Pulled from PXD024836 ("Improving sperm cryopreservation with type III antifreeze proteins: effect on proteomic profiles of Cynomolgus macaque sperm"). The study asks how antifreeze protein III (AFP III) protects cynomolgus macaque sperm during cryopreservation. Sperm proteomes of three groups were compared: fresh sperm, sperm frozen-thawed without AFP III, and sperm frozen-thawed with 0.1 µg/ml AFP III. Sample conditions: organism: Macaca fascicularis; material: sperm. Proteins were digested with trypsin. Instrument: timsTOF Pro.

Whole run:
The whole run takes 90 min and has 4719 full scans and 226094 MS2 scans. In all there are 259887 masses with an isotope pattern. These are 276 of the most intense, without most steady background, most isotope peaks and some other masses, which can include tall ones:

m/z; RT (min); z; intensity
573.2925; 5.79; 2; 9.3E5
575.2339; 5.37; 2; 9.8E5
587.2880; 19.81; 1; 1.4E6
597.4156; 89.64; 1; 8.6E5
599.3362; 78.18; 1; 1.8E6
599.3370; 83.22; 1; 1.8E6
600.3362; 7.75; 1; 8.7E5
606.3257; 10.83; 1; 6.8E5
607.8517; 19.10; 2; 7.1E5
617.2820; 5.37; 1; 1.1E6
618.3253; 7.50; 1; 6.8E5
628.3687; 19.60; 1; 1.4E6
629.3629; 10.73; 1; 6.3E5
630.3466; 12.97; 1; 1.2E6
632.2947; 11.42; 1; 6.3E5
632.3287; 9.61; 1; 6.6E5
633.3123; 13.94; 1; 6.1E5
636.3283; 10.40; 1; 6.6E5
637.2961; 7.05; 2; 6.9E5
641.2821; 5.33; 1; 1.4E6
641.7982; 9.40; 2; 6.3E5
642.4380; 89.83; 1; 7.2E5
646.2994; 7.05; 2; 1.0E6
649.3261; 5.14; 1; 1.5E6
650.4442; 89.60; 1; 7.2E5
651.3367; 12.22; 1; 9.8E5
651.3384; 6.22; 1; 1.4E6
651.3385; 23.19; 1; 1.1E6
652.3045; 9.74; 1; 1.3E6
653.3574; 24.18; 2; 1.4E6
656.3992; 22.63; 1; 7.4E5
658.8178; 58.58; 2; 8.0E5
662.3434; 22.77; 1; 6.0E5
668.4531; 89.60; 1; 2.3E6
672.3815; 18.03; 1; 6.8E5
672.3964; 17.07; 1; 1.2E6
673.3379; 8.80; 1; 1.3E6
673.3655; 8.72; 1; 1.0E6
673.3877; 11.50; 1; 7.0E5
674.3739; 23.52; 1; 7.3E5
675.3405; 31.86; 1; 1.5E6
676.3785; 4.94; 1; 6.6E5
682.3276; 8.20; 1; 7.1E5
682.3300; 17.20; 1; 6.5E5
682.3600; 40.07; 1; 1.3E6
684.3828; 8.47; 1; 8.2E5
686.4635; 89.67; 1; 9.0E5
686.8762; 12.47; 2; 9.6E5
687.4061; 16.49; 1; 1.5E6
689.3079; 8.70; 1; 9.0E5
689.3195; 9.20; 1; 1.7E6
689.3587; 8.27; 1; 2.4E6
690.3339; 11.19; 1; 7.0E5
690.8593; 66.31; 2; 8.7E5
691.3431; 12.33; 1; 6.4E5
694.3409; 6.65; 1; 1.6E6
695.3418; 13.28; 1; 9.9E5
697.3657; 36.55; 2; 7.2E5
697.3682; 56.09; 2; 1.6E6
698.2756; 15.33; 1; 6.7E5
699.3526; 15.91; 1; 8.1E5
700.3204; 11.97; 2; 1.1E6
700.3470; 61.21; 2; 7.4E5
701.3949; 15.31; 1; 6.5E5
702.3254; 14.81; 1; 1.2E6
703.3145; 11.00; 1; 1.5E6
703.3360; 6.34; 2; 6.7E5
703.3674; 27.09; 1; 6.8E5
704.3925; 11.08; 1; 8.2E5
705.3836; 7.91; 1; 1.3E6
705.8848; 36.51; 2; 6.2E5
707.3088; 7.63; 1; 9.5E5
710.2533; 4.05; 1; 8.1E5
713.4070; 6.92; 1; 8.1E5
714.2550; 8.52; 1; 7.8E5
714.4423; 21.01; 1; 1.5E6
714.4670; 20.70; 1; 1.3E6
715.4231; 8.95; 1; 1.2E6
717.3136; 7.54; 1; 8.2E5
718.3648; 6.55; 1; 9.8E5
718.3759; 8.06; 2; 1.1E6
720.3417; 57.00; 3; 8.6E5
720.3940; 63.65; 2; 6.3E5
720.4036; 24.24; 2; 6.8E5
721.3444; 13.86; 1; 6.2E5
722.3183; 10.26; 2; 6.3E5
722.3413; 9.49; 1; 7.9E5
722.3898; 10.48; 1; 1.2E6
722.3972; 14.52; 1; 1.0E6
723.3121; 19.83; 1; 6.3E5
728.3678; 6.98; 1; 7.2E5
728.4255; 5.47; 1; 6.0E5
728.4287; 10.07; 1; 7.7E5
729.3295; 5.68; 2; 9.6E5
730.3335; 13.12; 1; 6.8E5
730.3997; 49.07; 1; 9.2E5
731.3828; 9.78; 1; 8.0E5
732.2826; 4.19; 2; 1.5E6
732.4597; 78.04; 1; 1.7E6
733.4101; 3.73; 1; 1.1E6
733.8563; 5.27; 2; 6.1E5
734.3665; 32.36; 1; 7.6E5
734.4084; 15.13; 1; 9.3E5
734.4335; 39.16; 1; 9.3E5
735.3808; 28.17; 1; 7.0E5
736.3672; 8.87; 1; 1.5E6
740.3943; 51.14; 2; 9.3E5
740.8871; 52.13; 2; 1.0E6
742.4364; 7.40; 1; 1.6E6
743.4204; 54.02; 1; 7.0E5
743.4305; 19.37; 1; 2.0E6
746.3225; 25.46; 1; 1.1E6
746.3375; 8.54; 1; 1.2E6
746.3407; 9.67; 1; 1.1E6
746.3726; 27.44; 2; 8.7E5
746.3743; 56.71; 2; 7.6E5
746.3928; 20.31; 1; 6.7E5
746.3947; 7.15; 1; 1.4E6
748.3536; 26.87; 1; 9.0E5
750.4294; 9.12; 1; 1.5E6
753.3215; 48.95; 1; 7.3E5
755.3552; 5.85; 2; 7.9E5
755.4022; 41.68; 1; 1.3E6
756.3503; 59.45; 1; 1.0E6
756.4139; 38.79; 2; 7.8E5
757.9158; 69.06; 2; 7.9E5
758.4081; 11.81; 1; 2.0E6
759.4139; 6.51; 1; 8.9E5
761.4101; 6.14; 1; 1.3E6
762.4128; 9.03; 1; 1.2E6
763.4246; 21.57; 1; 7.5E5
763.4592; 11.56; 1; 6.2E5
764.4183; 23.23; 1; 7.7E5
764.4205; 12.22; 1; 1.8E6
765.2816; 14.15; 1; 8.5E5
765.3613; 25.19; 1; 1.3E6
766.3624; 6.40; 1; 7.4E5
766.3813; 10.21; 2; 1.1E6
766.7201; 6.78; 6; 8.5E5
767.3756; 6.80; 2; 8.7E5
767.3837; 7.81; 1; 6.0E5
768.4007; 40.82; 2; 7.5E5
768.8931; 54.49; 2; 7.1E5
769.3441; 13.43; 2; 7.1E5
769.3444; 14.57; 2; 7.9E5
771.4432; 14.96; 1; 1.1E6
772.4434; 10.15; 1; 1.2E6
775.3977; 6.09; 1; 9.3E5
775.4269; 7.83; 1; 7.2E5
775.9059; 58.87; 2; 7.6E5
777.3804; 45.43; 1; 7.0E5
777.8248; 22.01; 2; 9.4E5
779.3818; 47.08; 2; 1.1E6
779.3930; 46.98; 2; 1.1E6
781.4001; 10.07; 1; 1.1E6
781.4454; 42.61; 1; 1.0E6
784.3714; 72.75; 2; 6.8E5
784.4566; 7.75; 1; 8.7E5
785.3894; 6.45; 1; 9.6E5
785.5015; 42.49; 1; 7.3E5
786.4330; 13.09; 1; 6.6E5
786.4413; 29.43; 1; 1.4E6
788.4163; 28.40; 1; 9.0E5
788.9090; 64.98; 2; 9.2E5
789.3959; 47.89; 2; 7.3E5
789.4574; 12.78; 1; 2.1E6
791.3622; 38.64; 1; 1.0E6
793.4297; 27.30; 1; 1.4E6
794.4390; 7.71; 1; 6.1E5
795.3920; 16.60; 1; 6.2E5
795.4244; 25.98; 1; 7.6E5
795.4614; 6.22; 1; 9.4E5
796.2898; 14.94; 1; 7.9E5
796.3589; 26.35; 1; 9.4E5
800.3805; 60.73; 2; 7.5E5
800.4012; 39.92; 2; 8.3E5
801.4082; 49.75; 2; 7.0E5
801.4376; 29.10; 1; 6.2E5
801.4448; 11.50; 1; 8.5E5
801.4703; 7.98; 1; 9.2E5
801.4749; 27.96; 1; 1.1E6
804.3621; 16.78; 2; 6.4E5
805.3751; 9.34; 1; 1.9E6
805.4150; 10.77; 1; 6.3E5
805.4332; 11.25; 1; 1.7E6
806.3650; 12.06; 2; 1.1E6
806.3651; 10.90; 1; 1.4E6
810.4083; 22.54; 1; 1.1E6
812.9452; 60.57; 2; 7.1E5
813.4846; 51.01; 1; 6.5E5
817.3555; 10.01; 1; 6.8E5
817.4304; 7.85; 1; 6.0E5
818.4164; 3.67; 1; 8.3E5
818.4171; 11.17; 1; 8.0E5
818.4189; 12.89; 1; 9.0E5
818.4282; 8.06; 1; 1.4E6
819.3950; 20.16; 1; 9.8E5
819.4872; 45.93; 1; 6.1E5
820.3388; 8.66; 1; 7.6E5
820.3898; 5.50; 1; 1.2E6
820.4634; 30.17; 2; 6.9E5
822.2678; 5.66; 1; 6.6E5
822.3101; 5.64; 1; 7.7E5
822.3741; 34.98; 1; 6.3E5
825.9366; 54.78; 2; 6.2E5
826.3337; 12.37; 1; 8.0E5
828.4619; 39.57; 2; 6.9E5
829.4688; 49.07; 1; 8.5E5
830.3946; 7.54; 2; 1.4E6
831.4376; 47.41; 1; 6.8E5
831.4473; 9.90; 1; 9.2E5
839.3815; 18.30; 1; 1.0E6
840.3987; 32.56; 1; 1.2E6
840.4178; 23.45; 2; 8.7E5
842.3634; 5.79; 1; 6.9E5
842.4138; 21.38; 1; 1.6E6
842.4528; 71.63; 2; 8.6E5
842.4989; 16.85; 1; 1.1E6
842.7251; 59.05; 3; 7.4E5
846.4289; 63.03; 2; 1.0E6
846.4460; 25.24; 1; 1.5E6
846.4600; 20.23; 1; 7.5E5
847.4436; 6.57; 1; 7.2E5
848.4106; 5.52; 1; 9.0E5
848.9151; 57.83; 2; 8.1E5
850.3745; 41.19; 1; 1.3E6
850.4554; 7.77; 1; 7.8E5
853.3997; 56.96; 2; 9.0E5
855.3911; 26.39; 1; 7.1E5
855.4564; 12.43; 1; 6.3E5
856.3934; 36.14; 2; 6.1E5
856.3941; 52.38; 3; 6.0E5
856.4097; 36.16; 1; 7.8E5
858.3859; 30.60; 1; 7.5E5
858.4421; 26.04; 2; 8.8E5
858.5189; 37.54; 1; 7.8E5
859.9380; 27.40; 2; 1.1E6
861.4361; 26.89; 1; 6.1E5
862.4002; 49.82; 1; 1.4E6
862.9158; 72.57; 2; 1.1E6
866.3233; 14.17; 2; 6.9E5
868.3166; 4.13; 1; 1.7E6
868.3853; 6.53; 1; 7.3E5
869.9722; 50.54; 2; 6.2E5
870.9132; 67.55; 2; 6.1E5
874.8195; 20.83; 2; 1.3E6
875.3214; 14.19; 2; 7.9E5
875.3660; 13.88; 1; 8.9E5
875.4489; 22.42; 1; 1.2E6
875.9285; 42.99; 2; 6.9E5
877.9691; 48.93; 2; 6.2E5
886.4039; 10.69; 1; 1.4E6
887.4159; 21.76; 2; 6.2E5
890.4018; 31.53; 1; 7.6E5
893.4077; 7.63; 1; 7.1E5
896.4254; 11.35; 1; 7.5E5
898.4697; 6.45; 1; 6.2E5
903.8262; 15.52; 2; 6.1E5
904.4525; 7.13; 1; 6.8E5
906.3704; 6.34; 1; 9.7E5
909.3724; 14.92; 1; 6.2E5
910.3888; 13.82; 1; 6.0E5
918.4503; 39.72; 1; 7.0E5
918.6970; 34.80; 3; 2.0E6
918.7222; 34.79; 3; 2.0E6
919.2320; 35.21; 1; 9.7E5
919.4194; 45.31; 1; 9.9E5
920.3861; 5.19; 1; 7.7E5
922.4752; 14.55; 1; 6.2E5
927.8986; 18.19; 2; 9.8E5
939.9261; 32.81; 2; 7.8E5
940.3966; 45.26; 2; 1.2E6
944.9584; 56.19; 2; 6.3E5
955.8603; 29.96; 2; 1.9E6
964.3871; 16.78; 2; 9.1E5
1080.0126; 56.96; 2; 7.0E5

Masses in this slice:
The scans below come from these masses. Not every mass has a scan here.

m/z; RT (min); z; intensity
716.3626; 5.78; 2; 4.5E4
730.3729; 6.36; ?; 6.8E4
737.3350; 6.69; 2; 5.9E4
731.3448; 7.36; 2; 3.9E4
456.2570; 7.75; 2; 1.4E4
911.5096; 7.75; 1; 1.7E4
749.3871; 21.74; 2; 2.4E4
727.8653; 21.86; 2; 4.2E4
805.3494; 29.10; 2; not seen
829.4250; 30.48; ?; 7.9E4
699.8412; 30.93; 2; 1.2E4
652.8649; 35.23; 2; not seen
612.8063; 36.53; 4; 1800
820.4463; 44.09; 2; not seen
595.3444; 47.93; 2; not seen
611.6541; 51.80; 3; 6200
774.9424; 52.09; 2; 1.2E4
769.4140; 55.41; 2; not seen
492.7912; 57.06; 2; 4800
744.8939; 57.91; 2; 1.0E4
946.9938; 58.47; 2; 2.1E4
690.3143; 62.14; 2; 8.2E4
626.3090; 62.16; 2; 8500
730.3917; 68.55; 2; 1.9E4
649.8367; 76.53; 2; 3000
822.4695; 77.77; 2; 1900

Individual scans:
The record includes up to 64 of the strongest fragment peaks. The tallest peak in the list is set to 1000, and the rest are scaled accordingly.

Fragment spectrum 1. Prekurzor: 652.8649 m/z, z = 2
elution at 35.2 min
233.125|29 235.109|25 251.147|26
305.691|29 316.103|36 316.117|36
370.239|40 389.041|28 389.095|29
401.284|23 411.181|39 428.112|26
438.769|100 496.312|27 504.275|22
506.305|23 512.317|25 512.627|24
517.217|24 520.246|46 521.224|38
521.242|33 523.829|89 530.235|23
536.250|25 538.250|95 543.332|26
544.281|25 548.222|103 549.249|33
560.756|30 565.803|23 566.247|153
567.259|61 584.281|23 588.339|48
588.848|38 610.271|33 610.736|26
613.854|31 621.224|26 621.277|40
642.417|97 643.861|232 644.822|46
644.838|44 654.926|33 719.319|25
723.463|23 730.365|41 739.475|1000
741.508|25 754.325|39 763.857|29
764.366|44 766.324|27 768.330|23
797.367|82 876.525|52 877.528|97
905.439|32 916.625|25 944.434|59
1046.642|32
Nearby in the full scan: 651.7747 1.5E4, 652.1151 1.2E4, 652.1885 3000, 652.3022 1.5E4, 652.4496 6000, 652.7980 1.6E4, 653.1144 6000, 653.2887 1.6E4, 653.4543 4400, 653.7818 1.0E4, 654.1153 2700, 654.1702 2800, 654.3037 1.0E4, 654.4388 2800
Peak assignments:
  401.284 y3
  642.417 y5
  739.475 y6
  370.239 y6++
  876.525 y7
  438.769 y7++
  1046.642 y9
  523.829 y9++
  588.339 y10++
  316.117 b3
  566.247 b5
  565.803 b10++
  411.181 b4-H2O
  643.861 precursor-H2O++
  251.147 internal LH
Proposed peptides:
  EEGLHPQIIIR: 99%

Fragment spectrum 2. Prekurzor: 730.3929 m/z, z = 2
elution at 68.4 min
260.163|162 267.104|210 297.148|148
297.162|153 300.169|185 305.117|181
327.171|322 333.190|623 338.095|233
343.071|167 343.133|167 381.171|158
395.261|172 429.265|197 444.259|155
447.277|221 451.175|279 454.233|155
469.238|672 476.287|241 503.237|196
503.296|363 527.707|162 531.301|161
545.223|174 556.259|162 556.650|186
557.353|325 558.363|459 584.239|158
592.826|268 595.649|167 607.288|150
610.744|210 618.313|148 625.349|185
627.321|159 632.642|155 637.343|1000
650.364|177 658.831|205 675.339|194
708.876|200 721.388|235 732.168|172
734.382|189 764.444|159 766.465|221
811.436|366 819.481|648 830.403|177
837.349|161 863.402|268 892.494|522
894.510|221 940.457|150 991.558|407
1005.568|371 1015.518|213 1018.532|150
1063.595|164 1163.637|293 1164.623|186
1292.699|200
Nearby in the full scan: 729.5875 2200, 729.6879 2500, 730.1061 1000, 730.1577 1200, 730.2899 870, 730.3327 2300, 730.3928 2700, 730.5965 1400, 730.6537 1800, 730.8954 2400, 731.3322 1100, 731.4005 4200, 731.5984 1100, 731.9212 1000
Peak assignments:
  333.190 y2
  503.296 y4
  650.364 y5
  892.494 y7
  991.558 y8
  1163.637 y10
  297.162 b3
  469.238 b5
  637.343 y11-H2O++
  381.171 b4-NH3
  721.388 precursor-H2O++
Proposed peptides:
  PAQTAVELFGLWK: 30%
  GKDPAPAQPPPTRK: 10%
  other: 60%
More than one peptide fits the precursor and some of the fragments.

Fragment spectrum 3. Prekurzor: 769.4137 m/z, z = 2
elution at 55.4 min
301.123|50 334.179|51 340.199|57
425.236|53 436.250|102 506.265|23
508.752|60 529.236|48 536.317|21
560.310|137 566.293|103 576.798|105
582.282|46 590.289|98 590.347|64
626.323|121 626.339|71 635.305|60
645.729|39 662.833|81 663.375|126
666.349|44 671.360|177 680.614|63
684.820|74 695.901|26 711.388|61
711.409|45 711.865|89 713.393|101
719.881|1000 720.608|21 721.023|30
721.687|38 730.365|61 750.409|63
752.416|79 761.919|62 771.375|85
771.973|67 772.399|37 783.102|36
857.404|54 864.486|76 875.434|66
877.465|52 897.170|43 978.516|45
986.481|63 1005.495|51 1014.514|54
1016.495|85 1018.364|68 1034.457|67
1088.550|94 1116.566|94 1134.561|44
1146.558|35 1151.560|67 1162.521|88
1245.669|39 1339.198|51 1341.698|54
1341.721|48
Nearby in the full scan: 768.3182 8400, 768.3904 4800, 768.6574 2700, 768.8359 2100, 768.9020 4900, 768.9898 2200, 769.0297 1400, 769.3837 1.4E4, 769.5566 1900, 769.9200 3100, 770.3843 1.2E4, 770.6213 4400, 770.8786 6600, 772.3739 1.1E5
Peak assignments: none made
Proposed peptides: no reliable match

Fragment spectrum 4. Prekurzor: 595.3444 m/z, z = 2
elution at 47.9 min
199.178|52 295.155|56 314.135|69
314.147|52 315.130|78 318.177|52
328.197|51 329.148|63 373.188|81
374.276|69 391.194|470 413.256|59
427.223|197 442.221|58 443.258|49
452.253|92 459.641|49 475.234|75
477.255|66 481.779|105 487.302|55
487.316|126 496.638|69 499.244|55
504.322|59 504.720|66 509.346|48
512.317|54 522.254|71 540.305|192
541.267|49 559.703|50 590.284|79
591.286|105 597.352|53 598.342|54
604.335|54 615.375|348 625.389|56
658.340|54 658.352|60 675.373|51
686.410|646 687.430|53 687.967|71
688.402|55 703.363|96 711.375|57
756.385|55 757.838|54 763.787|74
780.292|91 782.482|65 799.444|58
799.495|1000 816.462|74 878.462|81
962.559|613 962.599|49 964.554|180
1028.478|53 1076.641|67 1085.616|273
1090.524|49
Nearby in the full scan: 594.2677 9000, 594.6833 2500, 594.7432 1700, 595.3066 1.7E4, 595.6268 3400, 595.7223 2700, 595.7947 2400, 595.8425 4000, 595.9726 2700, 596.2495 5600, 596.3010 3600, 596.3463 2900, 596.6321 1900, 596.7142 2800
Peak assignments:
  487.316 y4
  615.375 y5
  686.410 y6
  799.495 y7
  962.559 y8
  481.779 y8++
  391.194 b3
  703.363 b6
  598.342 y5-NH3
  782.482 y7-NH3
  373.188 b3-H2O
  675.373 a6
  427.223 internal LAQN
Proposed peptides:
  NLYLAQNLLK: 99%

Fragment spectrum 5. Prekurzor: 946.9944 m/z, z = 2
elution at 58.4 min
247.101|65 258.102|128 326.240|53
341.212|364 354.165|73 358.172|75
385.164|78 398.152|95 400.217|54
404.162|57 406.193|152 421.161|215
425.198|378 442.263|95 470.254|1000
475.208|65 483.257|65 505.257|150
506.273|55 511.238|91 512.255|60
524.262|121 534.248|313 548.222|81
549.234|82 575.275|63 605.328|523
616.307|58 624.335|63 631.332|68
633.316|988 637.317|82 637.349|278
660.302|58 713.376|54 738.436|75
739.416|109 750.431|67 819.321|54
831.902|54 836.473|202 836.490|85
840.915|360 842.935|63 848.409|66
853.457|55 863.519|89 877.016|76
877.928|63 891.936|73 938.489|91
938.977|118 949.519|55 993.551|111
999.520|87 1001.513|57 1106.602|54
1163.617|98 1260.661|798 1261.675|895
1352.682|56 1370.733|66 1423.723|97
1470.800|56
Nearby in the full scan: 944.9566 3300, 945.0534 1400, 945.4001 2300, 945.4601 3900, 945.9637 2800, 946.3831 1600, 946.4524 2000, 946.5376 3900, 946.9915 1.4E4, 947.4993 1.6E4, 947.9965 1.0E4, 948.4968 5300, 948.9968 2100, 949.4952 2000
Peak assignments:
  425.198 y3
  524.262 y4
  637.349 y5
  750.431 y6
  863.519 y7
  1106.602 y9
  1163.617 y10
  1260.661 y11
  1423.723 y12
  840.915 y14++
  341.212 b3
  470.254 b4
  633.316 b5
  831.902 y14-H2O++
  1352.682 b12-NH3
  442.263 a4
  938.489 precursor-NH3++
  326.240 internal LLV
  1261.675 y11 M+1
Proposed peptides:
  IVQEYPGNELLLVYDK: 99%

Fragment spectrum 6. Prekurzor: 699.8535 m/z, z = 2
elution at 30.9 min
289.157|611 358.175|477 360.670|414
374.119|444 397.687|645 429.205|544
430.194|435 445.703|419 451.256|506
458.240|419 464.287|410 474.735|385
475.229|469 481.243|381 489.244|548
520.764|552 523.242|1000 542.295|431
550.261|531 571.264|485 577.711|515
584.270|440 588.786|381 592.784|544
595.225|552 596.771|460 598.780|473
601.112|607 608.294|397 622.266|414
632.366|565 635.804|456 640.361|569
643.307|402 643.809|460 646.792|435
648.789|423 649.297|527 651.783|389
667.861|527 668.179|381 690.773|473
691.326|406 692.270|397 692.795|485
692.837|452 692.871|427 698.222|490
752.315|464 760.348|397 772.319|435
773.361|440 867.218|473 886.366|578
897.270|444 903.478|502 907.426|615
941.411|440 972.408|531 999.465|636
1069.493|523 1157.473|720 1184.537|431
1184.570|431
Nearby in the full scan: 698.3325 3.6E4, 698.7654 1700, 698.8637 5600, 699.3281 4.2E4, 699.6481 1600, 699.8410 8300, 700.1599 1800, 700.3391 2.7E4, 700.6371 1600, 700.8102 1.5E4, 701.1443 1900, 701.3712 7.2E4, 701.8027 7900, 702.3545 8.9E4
Peak assignments:
  289.157 y2
  760.348 y6
  907.426 y7
  643.307 y11++
  445.703 y7-NH3++
  643.809 y11++ M+1
Proposed peptides:
  IAGLHFDQEVNR: 45%
  other: 55%

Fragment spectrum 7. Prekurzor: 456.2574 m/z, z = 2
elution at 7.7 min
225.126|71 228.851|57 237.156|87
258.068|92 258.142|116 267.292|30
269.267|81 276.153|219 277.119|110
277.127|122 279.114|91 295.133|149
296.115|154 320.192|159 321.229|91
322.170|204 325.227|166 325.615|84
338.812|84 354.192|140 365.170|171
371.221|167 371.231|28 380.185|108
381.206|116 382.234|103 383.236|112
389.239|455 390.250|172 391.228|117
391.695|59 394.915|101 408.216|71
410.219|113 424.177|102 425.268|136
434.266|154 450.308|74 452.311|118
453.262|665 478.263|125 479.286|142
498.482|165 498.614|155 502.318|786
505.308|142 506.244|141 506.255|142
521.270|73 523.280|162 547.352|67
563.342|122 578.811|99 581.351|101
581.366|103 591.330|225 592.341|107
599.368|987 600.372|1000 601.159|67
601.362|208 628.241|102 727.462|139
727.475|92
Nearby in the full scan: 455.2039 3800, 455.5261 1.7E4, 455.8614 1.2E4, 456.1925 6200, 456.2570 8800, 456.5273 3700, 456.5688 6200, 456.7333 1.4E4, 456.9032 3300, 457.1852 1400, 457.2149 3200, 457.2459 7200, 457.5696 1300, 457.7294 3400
Peak assignments:
  276.153 y2
  389.239 y3
  502.318 y4
  599.368 y5
  523.280 b5
  258.142 y2-H2O
  371.231 y3-H2O
  581.366 y5-H2O
  295.133 b3-H2O
  506.255 b5-NH3
  453.262 internal PLLE
Proposed peptides:
  SPQPLLEK: 95%

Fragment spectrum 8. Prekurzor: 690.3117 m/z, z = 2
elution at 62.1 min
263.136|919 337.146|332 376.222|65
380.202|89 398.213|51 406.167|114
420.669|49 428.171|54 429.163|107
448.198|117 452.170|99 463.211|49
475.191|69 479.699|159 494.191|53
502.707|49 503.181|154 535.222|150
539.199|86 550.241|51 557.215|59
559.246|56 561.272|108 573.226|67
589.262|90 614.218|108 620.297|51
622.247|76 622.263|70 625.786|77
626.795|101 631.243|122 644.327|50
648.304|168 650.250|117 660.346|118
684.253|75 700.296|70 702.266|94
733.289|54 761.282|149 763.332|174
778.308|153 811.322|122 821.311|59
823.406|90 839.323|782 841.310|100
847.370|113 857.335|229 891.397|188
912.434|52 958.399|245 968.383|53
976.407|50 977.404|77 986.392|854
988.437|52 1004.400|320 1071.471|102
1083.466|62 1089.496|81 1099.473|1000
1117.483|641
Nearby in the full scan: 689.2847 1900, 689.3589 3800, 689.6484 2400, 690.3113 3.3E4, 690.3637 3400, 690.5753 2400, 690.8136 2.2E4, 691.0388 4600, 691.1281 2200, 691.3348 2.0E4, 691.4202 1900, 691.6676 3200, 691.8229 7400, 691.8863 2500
Peak assignments:
  263.136 y2
  376.222 y3
  660.346 y5
  823.406 y6
  625.786 y10++
  557.215 b5
  857.335 b7
  1004.400 b8
  502.707 b8++
  1117.483 b9
  559.246 b9++
  337.146 b3-H2O
  452.170 b4-H2O
  539.199 b5-H2O
  702.266 b6-H2O
  839.323 b7-H2O
  986.392 b8-H2O
  494.191 b8-NH3++
  1099.473 b9-H2O
  550.241 b9-H2O++
  976.407 a8
  1089.496 a9
  398.213 internal HFL
  428.171 internal PQDS
  503.181 internal DSYH
  535.222 internal SYHF
Proposed peptides:
  EPQDSYHFLPF: 99%

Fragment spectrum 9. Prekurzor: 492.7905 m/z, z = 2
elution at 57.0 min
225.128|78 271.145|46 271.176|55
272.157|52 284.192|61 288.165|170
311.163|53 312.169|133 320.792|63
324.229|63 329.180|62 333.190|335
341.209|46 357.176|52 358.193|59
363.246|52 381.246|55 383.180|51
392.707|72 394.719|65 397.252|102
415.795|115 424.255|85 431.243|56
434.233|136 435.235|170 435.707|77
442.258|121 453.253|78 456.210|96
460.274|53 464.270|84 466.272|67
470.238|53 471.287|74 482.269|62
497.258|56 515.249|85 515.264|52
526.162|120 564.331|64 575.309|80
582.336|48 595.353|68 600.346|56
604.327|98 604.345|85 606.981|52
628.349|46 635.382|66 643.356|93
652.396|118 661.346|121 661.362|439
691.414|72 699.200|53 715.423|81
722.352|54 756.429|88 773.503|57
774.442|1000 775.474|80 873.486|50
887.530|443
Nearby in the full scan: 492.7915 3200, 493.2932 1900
Peak assignments:
  333.190 y2
  434.233 y3
  604.345 y5
  661.362 y6
  774.442 y7
  887.530 y8
  324.229 b3
  381.246 b4
  652.396 b7
  643.356 y6-H2O
  756.429 y7-H2O
  272.157 internal LGT
  284.192 internal ILG
  329.180 internal GLGT
Proposed peptides:
  PILGLGTWK: 98%

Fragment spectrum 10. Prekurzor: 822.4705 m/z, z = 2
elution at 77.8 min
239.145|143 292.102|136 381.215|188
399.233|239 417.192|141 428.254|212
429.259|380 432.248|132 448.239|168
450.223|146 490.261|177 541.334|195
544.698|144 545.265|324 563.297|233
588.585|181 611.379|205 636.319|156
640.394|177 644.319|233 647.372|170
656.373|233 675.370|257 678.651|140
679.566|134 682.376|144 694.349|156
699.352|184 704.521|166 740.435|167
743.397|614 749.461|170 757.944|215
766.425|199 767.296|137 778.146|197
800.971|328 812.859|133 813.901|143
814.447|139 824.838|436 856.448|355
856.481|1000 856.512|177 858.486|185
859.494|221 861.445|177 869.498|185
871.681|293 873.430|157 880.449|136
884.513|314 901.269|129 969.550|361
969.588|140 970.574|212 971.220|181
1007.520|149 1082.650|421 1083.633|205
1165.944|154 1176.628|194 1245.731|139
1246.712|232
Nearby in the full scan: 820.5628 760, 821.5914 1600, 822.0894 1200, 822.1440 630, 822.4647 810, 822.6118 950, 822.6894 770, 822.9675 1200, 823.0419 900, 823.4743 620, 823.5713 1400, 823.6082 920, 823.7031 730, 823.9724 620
Peak assignments:
  428.254 y4
  541.334 y5
  656.373 y6
  743.397 y7
  856.481 y8
  969.588 y9
  1082.650 y10
  1245.731 y11
  399.233 b3
  675.370 b5
  381.215 b3-H2O
  545.265 b4-NH3
  884.513 b7-NH3
  970.574 b8-H2O
Proposed peptides:
  NLK(+43.01)YLLLSDLPGVR: 85%
  other: 15%

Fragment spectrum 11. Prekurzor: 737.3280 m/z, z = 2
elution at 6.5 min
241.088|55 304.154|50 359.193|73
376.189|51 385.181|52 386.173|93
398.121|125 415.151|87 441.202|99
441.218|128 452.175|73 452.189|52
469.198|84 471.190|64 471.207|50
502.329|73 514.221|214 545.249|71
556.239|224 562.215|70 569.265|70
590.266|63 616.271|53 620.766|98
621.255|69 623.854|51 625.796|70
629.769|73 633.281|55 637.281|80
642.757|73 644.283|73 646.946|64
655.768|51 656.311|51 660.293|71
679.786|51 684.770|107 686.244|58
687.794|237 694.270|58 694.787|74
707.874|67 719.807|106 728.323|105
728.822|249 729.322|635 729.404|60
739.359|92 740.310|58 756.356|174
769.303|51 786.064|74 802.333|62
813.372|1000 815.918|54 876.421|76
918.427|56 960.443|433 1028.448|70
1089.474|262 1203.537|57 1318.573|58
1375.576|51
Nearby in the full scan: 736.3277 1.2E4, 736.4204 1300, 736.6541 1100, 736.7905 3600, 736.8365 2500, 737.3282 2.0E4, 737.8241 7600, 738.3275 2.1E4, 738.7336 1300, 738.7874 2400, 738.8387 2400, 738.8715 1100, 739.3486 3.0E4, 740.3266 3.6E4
Peak assignments:
  304.154 y2
  441.218 y3
  556.239 y4
  756.356 y6
  813.372 y7
  960.443 y8
  1089.474 y9
  545.249 y9++
  1203.537 y10
  687.794 y12++
  385.181 b4
  514.221 b5
  918.427 b9
  802.333 b8-NH3
  728.323 precursor-H2O++
  728.822 precursor-NH3++
  415.151 internal GNNE
Proposed peptides:
  VGNNEFGTVDHER: 99%

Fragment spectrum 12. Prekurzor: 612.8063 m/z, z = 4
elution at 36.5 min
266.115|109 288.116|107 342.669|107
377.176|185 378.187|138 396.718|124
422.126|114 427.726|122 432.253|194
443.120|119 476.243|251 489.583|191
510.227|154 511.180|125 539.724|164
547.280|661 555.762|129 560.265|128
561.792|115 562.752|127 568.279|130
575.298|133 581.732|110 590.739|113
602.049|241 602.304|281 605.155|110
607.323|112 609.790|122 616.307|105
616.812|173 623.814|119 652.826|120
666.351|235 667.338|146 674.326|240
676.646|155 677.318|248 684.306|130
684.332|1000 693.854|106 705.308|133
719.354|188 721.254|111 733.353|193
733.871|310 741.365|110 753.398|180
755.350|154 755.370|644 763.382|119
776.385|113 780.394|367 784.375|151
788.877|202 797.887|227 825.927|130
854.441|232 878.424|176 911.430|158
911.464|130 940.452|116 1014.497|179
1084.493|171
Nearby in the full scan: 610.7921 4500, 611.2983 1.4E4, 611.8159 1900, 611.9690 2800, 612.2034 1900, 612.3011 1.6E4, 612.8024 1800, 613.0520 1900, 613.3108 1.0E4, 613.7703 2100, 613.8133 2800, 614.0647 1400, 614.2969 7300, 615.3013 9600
Peak assignments: none made
Proposed peptides: unknown

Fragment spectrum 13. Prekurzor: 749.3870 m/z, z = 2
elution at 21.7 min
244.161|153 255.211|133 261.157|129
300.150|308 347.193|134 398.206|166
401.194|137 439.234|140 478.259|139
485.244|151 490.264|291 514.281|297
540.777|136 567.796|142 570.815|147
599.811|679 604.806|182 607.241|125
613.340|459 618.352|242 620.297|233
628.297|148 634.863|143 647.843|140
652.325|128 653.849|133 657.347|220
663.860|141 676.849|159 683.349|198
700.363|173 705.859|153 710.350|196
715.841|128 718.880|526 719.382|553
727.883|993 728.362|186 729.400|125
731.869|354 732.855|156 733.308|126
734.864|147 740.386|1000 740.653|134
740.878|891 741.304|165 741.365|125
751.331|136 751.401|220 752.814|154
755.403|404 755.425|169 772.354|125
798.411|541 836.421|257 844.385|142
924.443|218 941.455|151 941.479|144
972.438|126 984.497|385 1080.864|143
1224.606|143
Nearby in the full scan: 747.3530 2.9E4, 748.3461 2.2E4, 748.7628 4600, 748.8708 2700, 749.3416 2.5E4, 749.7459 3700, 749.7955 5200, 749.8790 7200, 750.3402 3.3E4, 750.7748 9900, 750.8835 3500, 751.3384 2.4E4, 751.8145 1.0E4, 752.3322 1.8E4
Peak assignments: none made
Proposed peptides: no confident match

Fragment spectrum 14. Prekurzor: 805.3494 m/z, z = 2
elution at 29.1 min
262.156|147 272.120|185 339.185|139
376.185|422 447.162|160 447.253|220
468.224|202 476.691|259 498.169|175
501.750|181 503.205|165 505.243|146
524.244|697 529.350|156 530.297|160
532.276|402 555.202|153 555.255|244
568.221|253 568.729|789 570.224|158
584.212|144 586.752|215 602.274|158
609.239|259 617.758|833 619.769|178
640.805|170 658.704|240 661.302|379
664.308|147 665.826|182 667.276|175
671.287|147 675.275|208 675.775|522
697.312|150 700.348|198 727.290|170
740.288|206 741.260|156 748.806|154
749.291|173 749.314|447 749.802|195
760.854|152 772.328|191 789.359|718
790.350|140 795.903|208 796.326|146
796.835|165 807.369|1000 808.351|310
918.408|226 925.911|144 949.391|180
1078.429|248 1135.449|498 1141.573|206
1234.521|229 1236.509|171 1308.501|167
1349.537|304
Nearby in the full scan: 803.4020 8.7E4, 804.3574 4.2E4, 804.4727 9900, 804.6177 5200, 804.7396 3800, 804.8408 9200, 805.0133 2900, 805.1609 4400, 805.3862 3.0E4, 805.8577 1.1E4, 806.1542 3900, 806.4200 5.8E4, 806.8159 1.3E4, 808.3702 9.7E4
Peak assignments:
  524.244 y4
  661.302 y5
  789.359 y6
  918.408 y7
  1078.429 y8
  1135.449 y9
  568.221 y9++
  1234.521 y10
  617.758 y10++
  1349.537 y11
  675.275 y11++
  748.806 y12++
  376.185 b3
  532.276 b5
  949.391 b8
  772.328 y6-NH3
  740.288 y12-NH3++
  796.835 precursor-NH3++
  272.120 internal DVG
Proposed peptides:
  IFDVGC(+57.02)EQHGEYR: 99%

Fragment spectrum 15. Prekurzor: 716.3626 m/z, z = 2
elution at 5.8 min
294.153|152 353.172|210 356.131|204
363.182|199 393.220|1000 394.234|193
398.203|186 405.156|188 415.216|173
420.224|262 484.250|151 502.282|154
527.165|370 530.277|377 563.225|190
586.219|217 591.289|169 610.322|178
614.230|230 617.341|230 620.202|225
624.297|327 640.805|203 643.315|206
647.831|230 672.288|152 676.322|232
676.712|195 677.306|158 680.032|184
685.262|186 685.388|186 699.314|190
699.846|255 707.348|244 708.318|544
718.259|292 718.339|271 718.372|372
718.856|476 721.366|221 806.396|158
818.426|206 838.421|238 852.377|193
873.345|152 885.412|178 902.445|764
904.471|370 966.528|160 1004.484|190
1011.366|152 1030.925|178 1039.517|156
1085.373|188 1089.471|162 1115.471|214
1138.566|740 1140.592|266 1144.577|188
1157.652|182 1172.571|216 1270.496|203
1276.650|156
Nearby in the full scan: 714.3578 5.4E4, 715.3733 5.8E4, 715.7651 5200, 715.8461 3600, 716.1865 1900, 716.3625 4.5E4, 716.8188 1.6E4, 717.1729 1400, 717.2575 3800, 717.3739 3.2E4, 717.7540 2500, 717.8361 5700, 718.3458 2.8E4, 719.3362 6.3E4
Peak assignments:
  718.372 y7
  902.445 y9
  1039.517 y10
  1138.566 y11
  647.831 y13++
  294.153 b3
  393.220 b4
  530.277 b5
  643.315 b13++
  885.412 y9-NH3
  610.322 y12-H2O++
  1276.650 y13-H2O
  502.282 a5
  707.348 precursor-H2O++
Proposed peptides:
  HGVVHPSLADSANK: 70%
  other: 30%

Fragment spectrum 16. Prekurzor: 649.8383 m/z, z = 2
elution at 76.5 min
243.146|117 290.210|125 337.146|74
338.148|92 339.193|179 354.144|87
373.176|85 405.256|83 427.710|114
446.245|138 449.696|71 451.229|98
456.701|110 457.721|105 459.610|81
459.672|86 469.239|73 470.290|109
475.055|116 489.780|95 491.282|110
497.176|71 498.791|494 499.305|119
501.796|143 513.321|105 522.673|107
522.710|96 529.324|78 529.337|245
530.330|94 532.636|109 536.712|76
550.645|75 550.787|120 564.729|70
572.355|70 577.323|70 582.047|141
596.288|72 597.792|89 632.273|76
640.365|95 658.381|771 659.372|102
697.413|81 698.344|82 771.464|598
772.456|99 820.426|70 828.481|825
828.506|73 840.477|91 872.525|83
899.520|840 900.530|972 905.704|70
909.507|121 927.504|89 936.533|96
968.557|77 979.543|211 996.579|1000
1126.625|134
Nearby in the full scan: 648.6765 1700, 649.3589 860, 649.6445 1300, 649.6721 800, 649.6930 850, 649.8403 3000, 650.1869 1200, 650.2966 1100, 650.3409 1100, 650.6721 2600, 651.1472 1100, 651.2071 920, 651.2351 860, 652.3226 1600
Peak assignments:
  529.337 y4
  658.381 y5
  771.464 y6
  828.481 y7
  899.520 y8
  996.579 y9
  498.791 y9++
  640.365 y5-H2O
  979.543 y9-NH3
  489.780 y9-H2O++
Proposed peptides:
  (+42.01)-MEPAGLEQLLR: 70%
  (+42.01)-MEPAGLEQILR: 25%
The I/L forms fit the peaks equally well.

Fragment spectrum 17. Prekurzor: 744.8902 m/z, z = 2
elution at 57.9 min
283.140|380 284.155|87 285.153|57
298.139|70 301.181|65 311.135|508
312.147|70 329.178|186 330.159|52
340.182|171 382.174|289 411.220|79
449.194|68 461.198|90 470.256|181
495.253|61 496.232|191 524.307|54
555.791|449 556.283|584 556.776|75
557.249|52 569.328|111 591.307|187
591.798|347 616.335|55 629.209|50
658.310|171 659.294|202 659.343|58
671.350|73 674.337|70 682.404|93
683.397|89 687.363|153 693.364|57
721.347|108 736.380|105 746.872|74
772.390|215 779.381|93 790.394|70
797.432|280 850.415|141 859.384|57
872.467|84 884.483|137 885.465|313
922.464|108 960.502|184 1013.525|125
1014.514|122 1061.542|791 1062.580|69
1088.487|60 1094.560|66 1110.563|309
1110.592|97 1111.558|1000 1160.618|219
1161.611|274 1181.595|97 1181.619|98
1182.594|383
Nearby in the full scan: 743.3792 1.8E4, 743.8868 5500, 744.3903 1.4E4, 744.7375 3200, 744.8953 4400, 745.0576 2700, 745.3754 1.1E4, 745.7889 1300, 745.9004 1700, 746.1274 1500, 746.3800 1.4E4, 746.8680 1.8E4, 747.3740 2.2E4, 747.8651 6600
Peak assignments:
  470.256 y4
  569.328 y5
  682.404 y6
  797.432 y7
  960.502 y8
  1061.542 y9
  1160.618 y10
  329.178 b3
  312.147 b3-NH3
  411.220 b4-NH3
  674.337 b6-H2O
  301.181 a3
  736.380 precursor-NH3++
  1161.611 y10 M+1
Proposed peptides:
  NTLVTYDLVPEPK: 99%

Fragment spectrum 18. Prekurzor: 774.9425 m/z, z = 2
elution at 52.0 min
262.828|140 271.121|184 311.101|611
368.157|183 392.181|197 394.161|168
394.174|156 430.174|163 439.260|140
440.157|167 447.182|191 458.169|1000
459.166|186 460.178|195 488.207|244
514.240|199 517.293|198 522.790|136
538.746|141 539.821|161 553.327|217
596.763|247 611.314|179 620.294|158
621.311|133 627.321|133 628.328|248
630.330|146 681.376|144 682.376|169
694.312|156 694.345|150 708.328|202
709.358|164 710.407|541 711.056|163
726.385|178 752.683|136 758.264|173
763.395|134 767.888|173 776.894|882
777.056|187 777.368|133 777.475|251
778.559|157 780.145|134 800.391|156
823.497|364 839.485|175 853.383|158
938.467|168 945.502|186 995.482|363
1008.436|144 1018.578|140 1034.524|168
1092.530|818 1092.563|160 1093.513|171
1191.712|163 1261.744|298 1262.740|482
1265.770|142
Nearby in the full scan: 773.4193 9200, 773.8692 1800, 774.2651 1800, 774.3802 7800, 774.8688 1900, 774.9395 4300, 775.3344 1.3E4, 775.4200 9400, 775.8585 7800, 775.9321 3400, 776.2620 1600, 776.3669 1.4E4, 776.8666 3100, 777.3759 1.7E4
Peak assignments:
  710.407 y6
  823.497 y7
  1261.744 y11
  514.240 b4
  627.321 b5
  726.385 b6
  839.485 b7
  517.293 b9++
  271.121 b2-NH3
  709.358 b6-NH3
Proposed peptides:
  MRPELVIPPVLER: 99%

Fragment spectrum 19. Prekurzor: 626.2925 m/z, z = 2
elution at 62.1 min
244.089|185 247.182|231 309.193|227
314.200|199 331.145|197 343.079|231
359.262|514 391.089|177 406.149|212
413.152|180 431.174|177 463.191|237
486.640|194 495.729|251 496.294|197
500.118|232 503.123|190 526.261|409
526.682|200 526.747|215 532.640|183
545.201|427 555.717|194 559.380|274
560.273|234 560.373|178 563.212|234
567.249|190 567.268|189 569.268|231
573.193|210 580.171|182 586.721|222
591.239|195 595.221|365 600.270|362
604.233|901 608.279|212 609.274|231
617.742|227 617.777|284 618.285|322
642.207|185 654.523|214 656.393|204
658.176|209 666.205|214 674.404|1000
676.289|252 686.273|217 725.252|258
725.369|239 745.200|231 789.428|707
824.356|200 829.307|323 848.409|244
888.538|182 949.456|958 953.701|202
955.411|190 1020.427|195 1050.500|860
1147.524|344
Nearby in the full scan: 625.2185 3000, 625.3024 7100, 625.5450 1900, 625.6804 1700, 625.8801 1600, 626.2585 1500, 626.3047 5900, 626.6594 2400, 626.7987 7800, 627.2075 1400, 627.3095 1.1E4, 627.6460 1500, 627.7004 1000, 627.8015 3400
Peak assignments:
  359.262 y3
  559.380 y5
  674.404 y6
  789.428 y7
  949.456 y8
  1050.500 y9
  569.268 y10++
  656.393 y6-H2O
  560.273 y10-H2O++
  617.777 precursor-NH3++
  391.089 internal C(+57.02)DD
  431.174 internal DDSI
Proposed peptides:
  NSTC(+57.02)DDSILVK: 99%

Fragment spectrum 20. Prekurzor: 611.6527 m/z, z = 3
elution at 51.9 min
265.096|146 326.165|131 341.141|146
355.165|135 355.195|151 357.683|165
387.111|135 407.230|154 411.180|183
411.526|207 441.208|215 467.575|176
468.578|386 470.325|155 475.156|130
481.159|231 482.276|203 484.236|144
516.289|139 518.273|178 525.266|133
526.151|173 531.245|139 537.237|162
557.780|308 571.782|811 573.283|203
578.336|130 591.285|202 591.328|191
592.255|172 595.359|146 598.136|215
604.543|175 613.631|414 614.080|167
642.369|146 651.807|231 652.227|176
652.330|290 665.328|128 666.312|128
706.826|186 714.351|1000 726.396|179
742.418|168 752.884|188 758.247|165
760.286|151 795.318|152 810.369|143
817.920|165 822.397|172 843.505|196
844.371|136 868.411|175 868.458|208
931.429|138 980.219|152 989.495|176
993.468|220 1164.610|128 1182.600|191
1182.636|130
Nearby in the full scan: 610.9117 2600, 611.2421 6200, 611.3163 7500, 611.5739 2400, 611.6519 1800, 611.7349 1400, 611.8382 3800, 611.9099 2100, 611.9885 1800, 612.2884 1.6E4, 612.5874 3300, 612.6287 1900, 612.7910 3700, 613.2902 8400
Peak assignments:
  482.276 y4
  595.359 y5
  742.418 y6
  591.328 y10++
  817.920 y15++
  868.458 y16++
  652.330 b7
  578.336 y5-NH3
  1164.610 y10-NH3
Proposed peptides:
  PTAGPEVPENVFLHLGR: 55%
  other: 45%

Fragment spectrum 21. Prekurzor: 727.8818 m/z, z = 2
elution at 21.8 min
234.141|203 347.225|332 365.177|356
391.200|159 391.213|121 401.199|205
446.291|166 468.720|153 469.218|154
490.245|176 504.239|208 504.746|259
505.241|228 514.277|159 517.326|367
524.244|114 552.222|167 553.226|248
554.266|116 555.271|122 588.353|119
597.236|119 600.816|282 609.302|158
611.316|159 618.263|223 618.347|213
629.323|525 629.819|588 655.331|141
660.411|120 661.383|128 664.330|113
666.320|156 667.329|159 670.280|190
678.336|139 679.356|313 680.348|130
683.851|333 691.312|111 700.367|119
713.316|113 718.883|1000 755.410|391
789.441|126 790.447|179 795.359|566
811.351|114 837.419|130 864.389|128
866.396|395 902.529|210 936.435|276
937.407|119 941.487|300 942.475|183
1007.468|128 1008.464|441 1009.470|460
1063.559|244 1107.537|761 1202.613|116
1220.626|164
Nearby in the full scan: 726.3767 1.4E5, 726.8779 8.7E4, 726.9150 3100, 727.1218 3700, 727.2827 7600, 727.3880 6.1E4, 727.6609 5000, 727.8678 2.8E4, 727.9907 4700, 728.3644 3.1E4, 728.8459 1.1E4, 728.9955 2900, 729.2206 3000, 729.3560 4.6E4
Peak assignments:
  618.347 y5
  755.410 y6
  941.487 y7
  401.199 b4
  514.277 b5
  700.367 b6
  837.419 b7
  718.883 precursor-H2O++
Proposed peptides:
  EGLTLWHKSQQK: 90%

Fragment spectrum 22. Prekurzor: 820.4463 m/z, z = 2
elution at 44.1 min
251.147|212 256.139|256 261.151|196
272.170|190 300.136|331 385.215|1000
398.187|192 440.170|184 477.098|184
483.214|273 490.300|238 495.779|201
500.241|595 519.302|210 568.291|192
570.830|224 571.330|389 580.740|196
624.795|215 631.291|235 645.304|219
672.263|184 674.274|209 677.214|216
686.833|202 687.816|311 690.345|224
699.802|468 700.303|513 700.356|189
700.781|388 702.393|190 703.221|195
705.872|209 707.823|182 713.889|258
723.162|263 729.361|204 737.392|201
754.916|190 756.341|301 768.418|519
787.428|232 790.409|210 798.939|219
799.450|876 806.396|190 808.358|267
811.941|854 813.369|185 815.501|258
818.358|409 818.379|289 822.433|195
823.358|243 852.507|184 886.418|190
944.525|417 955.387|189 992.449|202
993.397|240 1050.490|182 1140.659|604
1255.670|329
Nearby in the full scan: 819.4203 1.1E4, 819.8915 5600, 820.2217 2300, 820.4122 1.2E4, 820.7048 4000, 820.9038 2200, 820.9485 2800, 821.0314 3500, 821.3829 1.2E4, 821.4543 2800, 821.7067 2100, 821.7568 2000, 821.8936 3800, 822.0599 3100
Peak assignments:
  261.151 y2
  702.393 y6
  815.501 y7
  944.525 y8
  1140.659 y10
  570.830 y10++
  1255.670 y11
  713.889 y12++
  385.215 b3
  500.241 b4
  754.916 y13-NH3++
  483.214 b4-NH3
  808.358 b7-NH3
  811.941 precursor-NH3++
Proposed peptides:
  NVK(+43.01)DPVEIQTLVNK: 40%
  other: 60%

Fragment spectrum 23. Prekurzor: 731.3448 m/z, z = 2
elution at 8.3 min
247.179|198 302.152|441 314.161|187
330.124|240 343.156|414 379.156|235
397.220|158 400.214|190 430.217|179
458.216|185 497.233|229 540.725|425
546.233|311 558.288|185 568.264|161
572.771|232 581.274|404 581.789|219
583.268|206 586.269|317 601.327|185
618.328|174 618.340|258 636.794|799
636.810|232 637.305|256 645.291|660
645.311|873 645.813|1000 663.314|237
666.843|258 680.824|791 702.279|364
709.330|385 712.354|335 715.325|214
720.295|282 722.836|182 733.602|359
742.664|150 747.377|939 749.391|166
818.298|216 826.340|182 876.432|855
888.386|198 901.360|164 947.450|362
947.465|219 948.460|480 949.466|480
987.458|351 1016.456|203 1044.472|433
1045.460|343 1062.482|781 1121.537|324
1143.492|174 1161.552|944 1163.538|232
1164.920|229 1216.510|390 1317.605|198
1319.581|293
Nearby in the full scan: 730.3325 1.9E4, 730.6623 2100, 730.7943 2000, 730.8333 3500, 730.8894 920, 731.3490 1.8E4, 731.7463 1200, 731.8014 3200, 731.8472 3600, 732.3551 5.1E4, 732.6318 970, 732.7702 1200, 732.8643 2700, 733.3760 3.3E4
Peak assignments:
  618.340 y5
  747.377 y6
  876.432 y7
  947.465 y8
  1062.482 y9
  1161.552 y10
  581.274 y10++
  645.311 y11++
  680.824 y12++
  400.214 b4
  586.269 b6
  715.325 b7
  1216.510 b11
  601.327 y5-NH3
  1044.472 y9-H2O
  1045.460 y9-NH3
  572.771 y10-NH3++
  636.794 y11-NH3++
  497.233 b5-H2O
  568.264 b6-H2O
  826.340 b8-H2O
  722.836 precursor-NH3++
  330.124 internal AEE
  343.156 internal QVD
  458.216 internal AEEK
  645.813 y11++ M+1
Proposed peptides:
  TAQVDAEEKEDVK: 99%

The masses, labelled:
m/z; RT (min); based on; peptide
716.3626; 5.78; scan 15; HGVVHPSLADSANK (uncertain)
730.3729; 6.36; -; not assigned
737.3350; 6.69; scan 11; VGNNEFGTVDHER
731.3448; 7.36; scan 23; TAQVDAEEKEDVK
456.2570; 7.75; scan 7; SPQPLLEK
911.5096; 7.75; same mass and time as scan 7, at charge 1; SPQPLLEK
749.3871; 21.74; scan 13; not assigned
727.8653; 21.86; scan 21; EGLTLWHKSQQK
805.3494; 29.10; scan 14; IFDVGC(+57.02)EQHGEYR
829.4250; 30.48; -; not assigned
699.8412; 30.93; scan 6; IAGLHFDQEVNR (only a guess)
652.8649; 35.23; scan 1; EEGLHPQIIIR
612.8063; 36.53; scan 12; not assigned
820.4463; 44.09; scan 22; NVK(+43.01)DPVEIQTLVNK (only a guess)
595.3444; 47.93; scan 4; NLYLAQNLLK
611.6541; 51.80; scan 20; PTAGPEVPENVFLHLGR (uncertain)
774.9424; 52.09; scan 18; MRPELVIPPVLER
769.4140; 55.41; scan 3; not assigned
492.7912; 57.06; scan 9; PILGLGTWK
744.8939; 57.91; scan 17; NTLVTYDLVPEPK
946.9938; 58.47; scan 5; IVQEYPGNELLLVYDK
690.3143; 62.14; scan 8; EPQDSYHFLPF
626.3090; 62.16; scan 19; NSTC(+57.02)DDSILVK
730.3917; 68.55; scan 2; PAQTAVELFGLWK (only a guess)
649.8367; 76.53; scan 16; (+42.01)-MEPAGLEQLLR (I or L uncertain)
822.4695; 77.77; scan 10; NLK(+43.01)YLLLSDLPGVR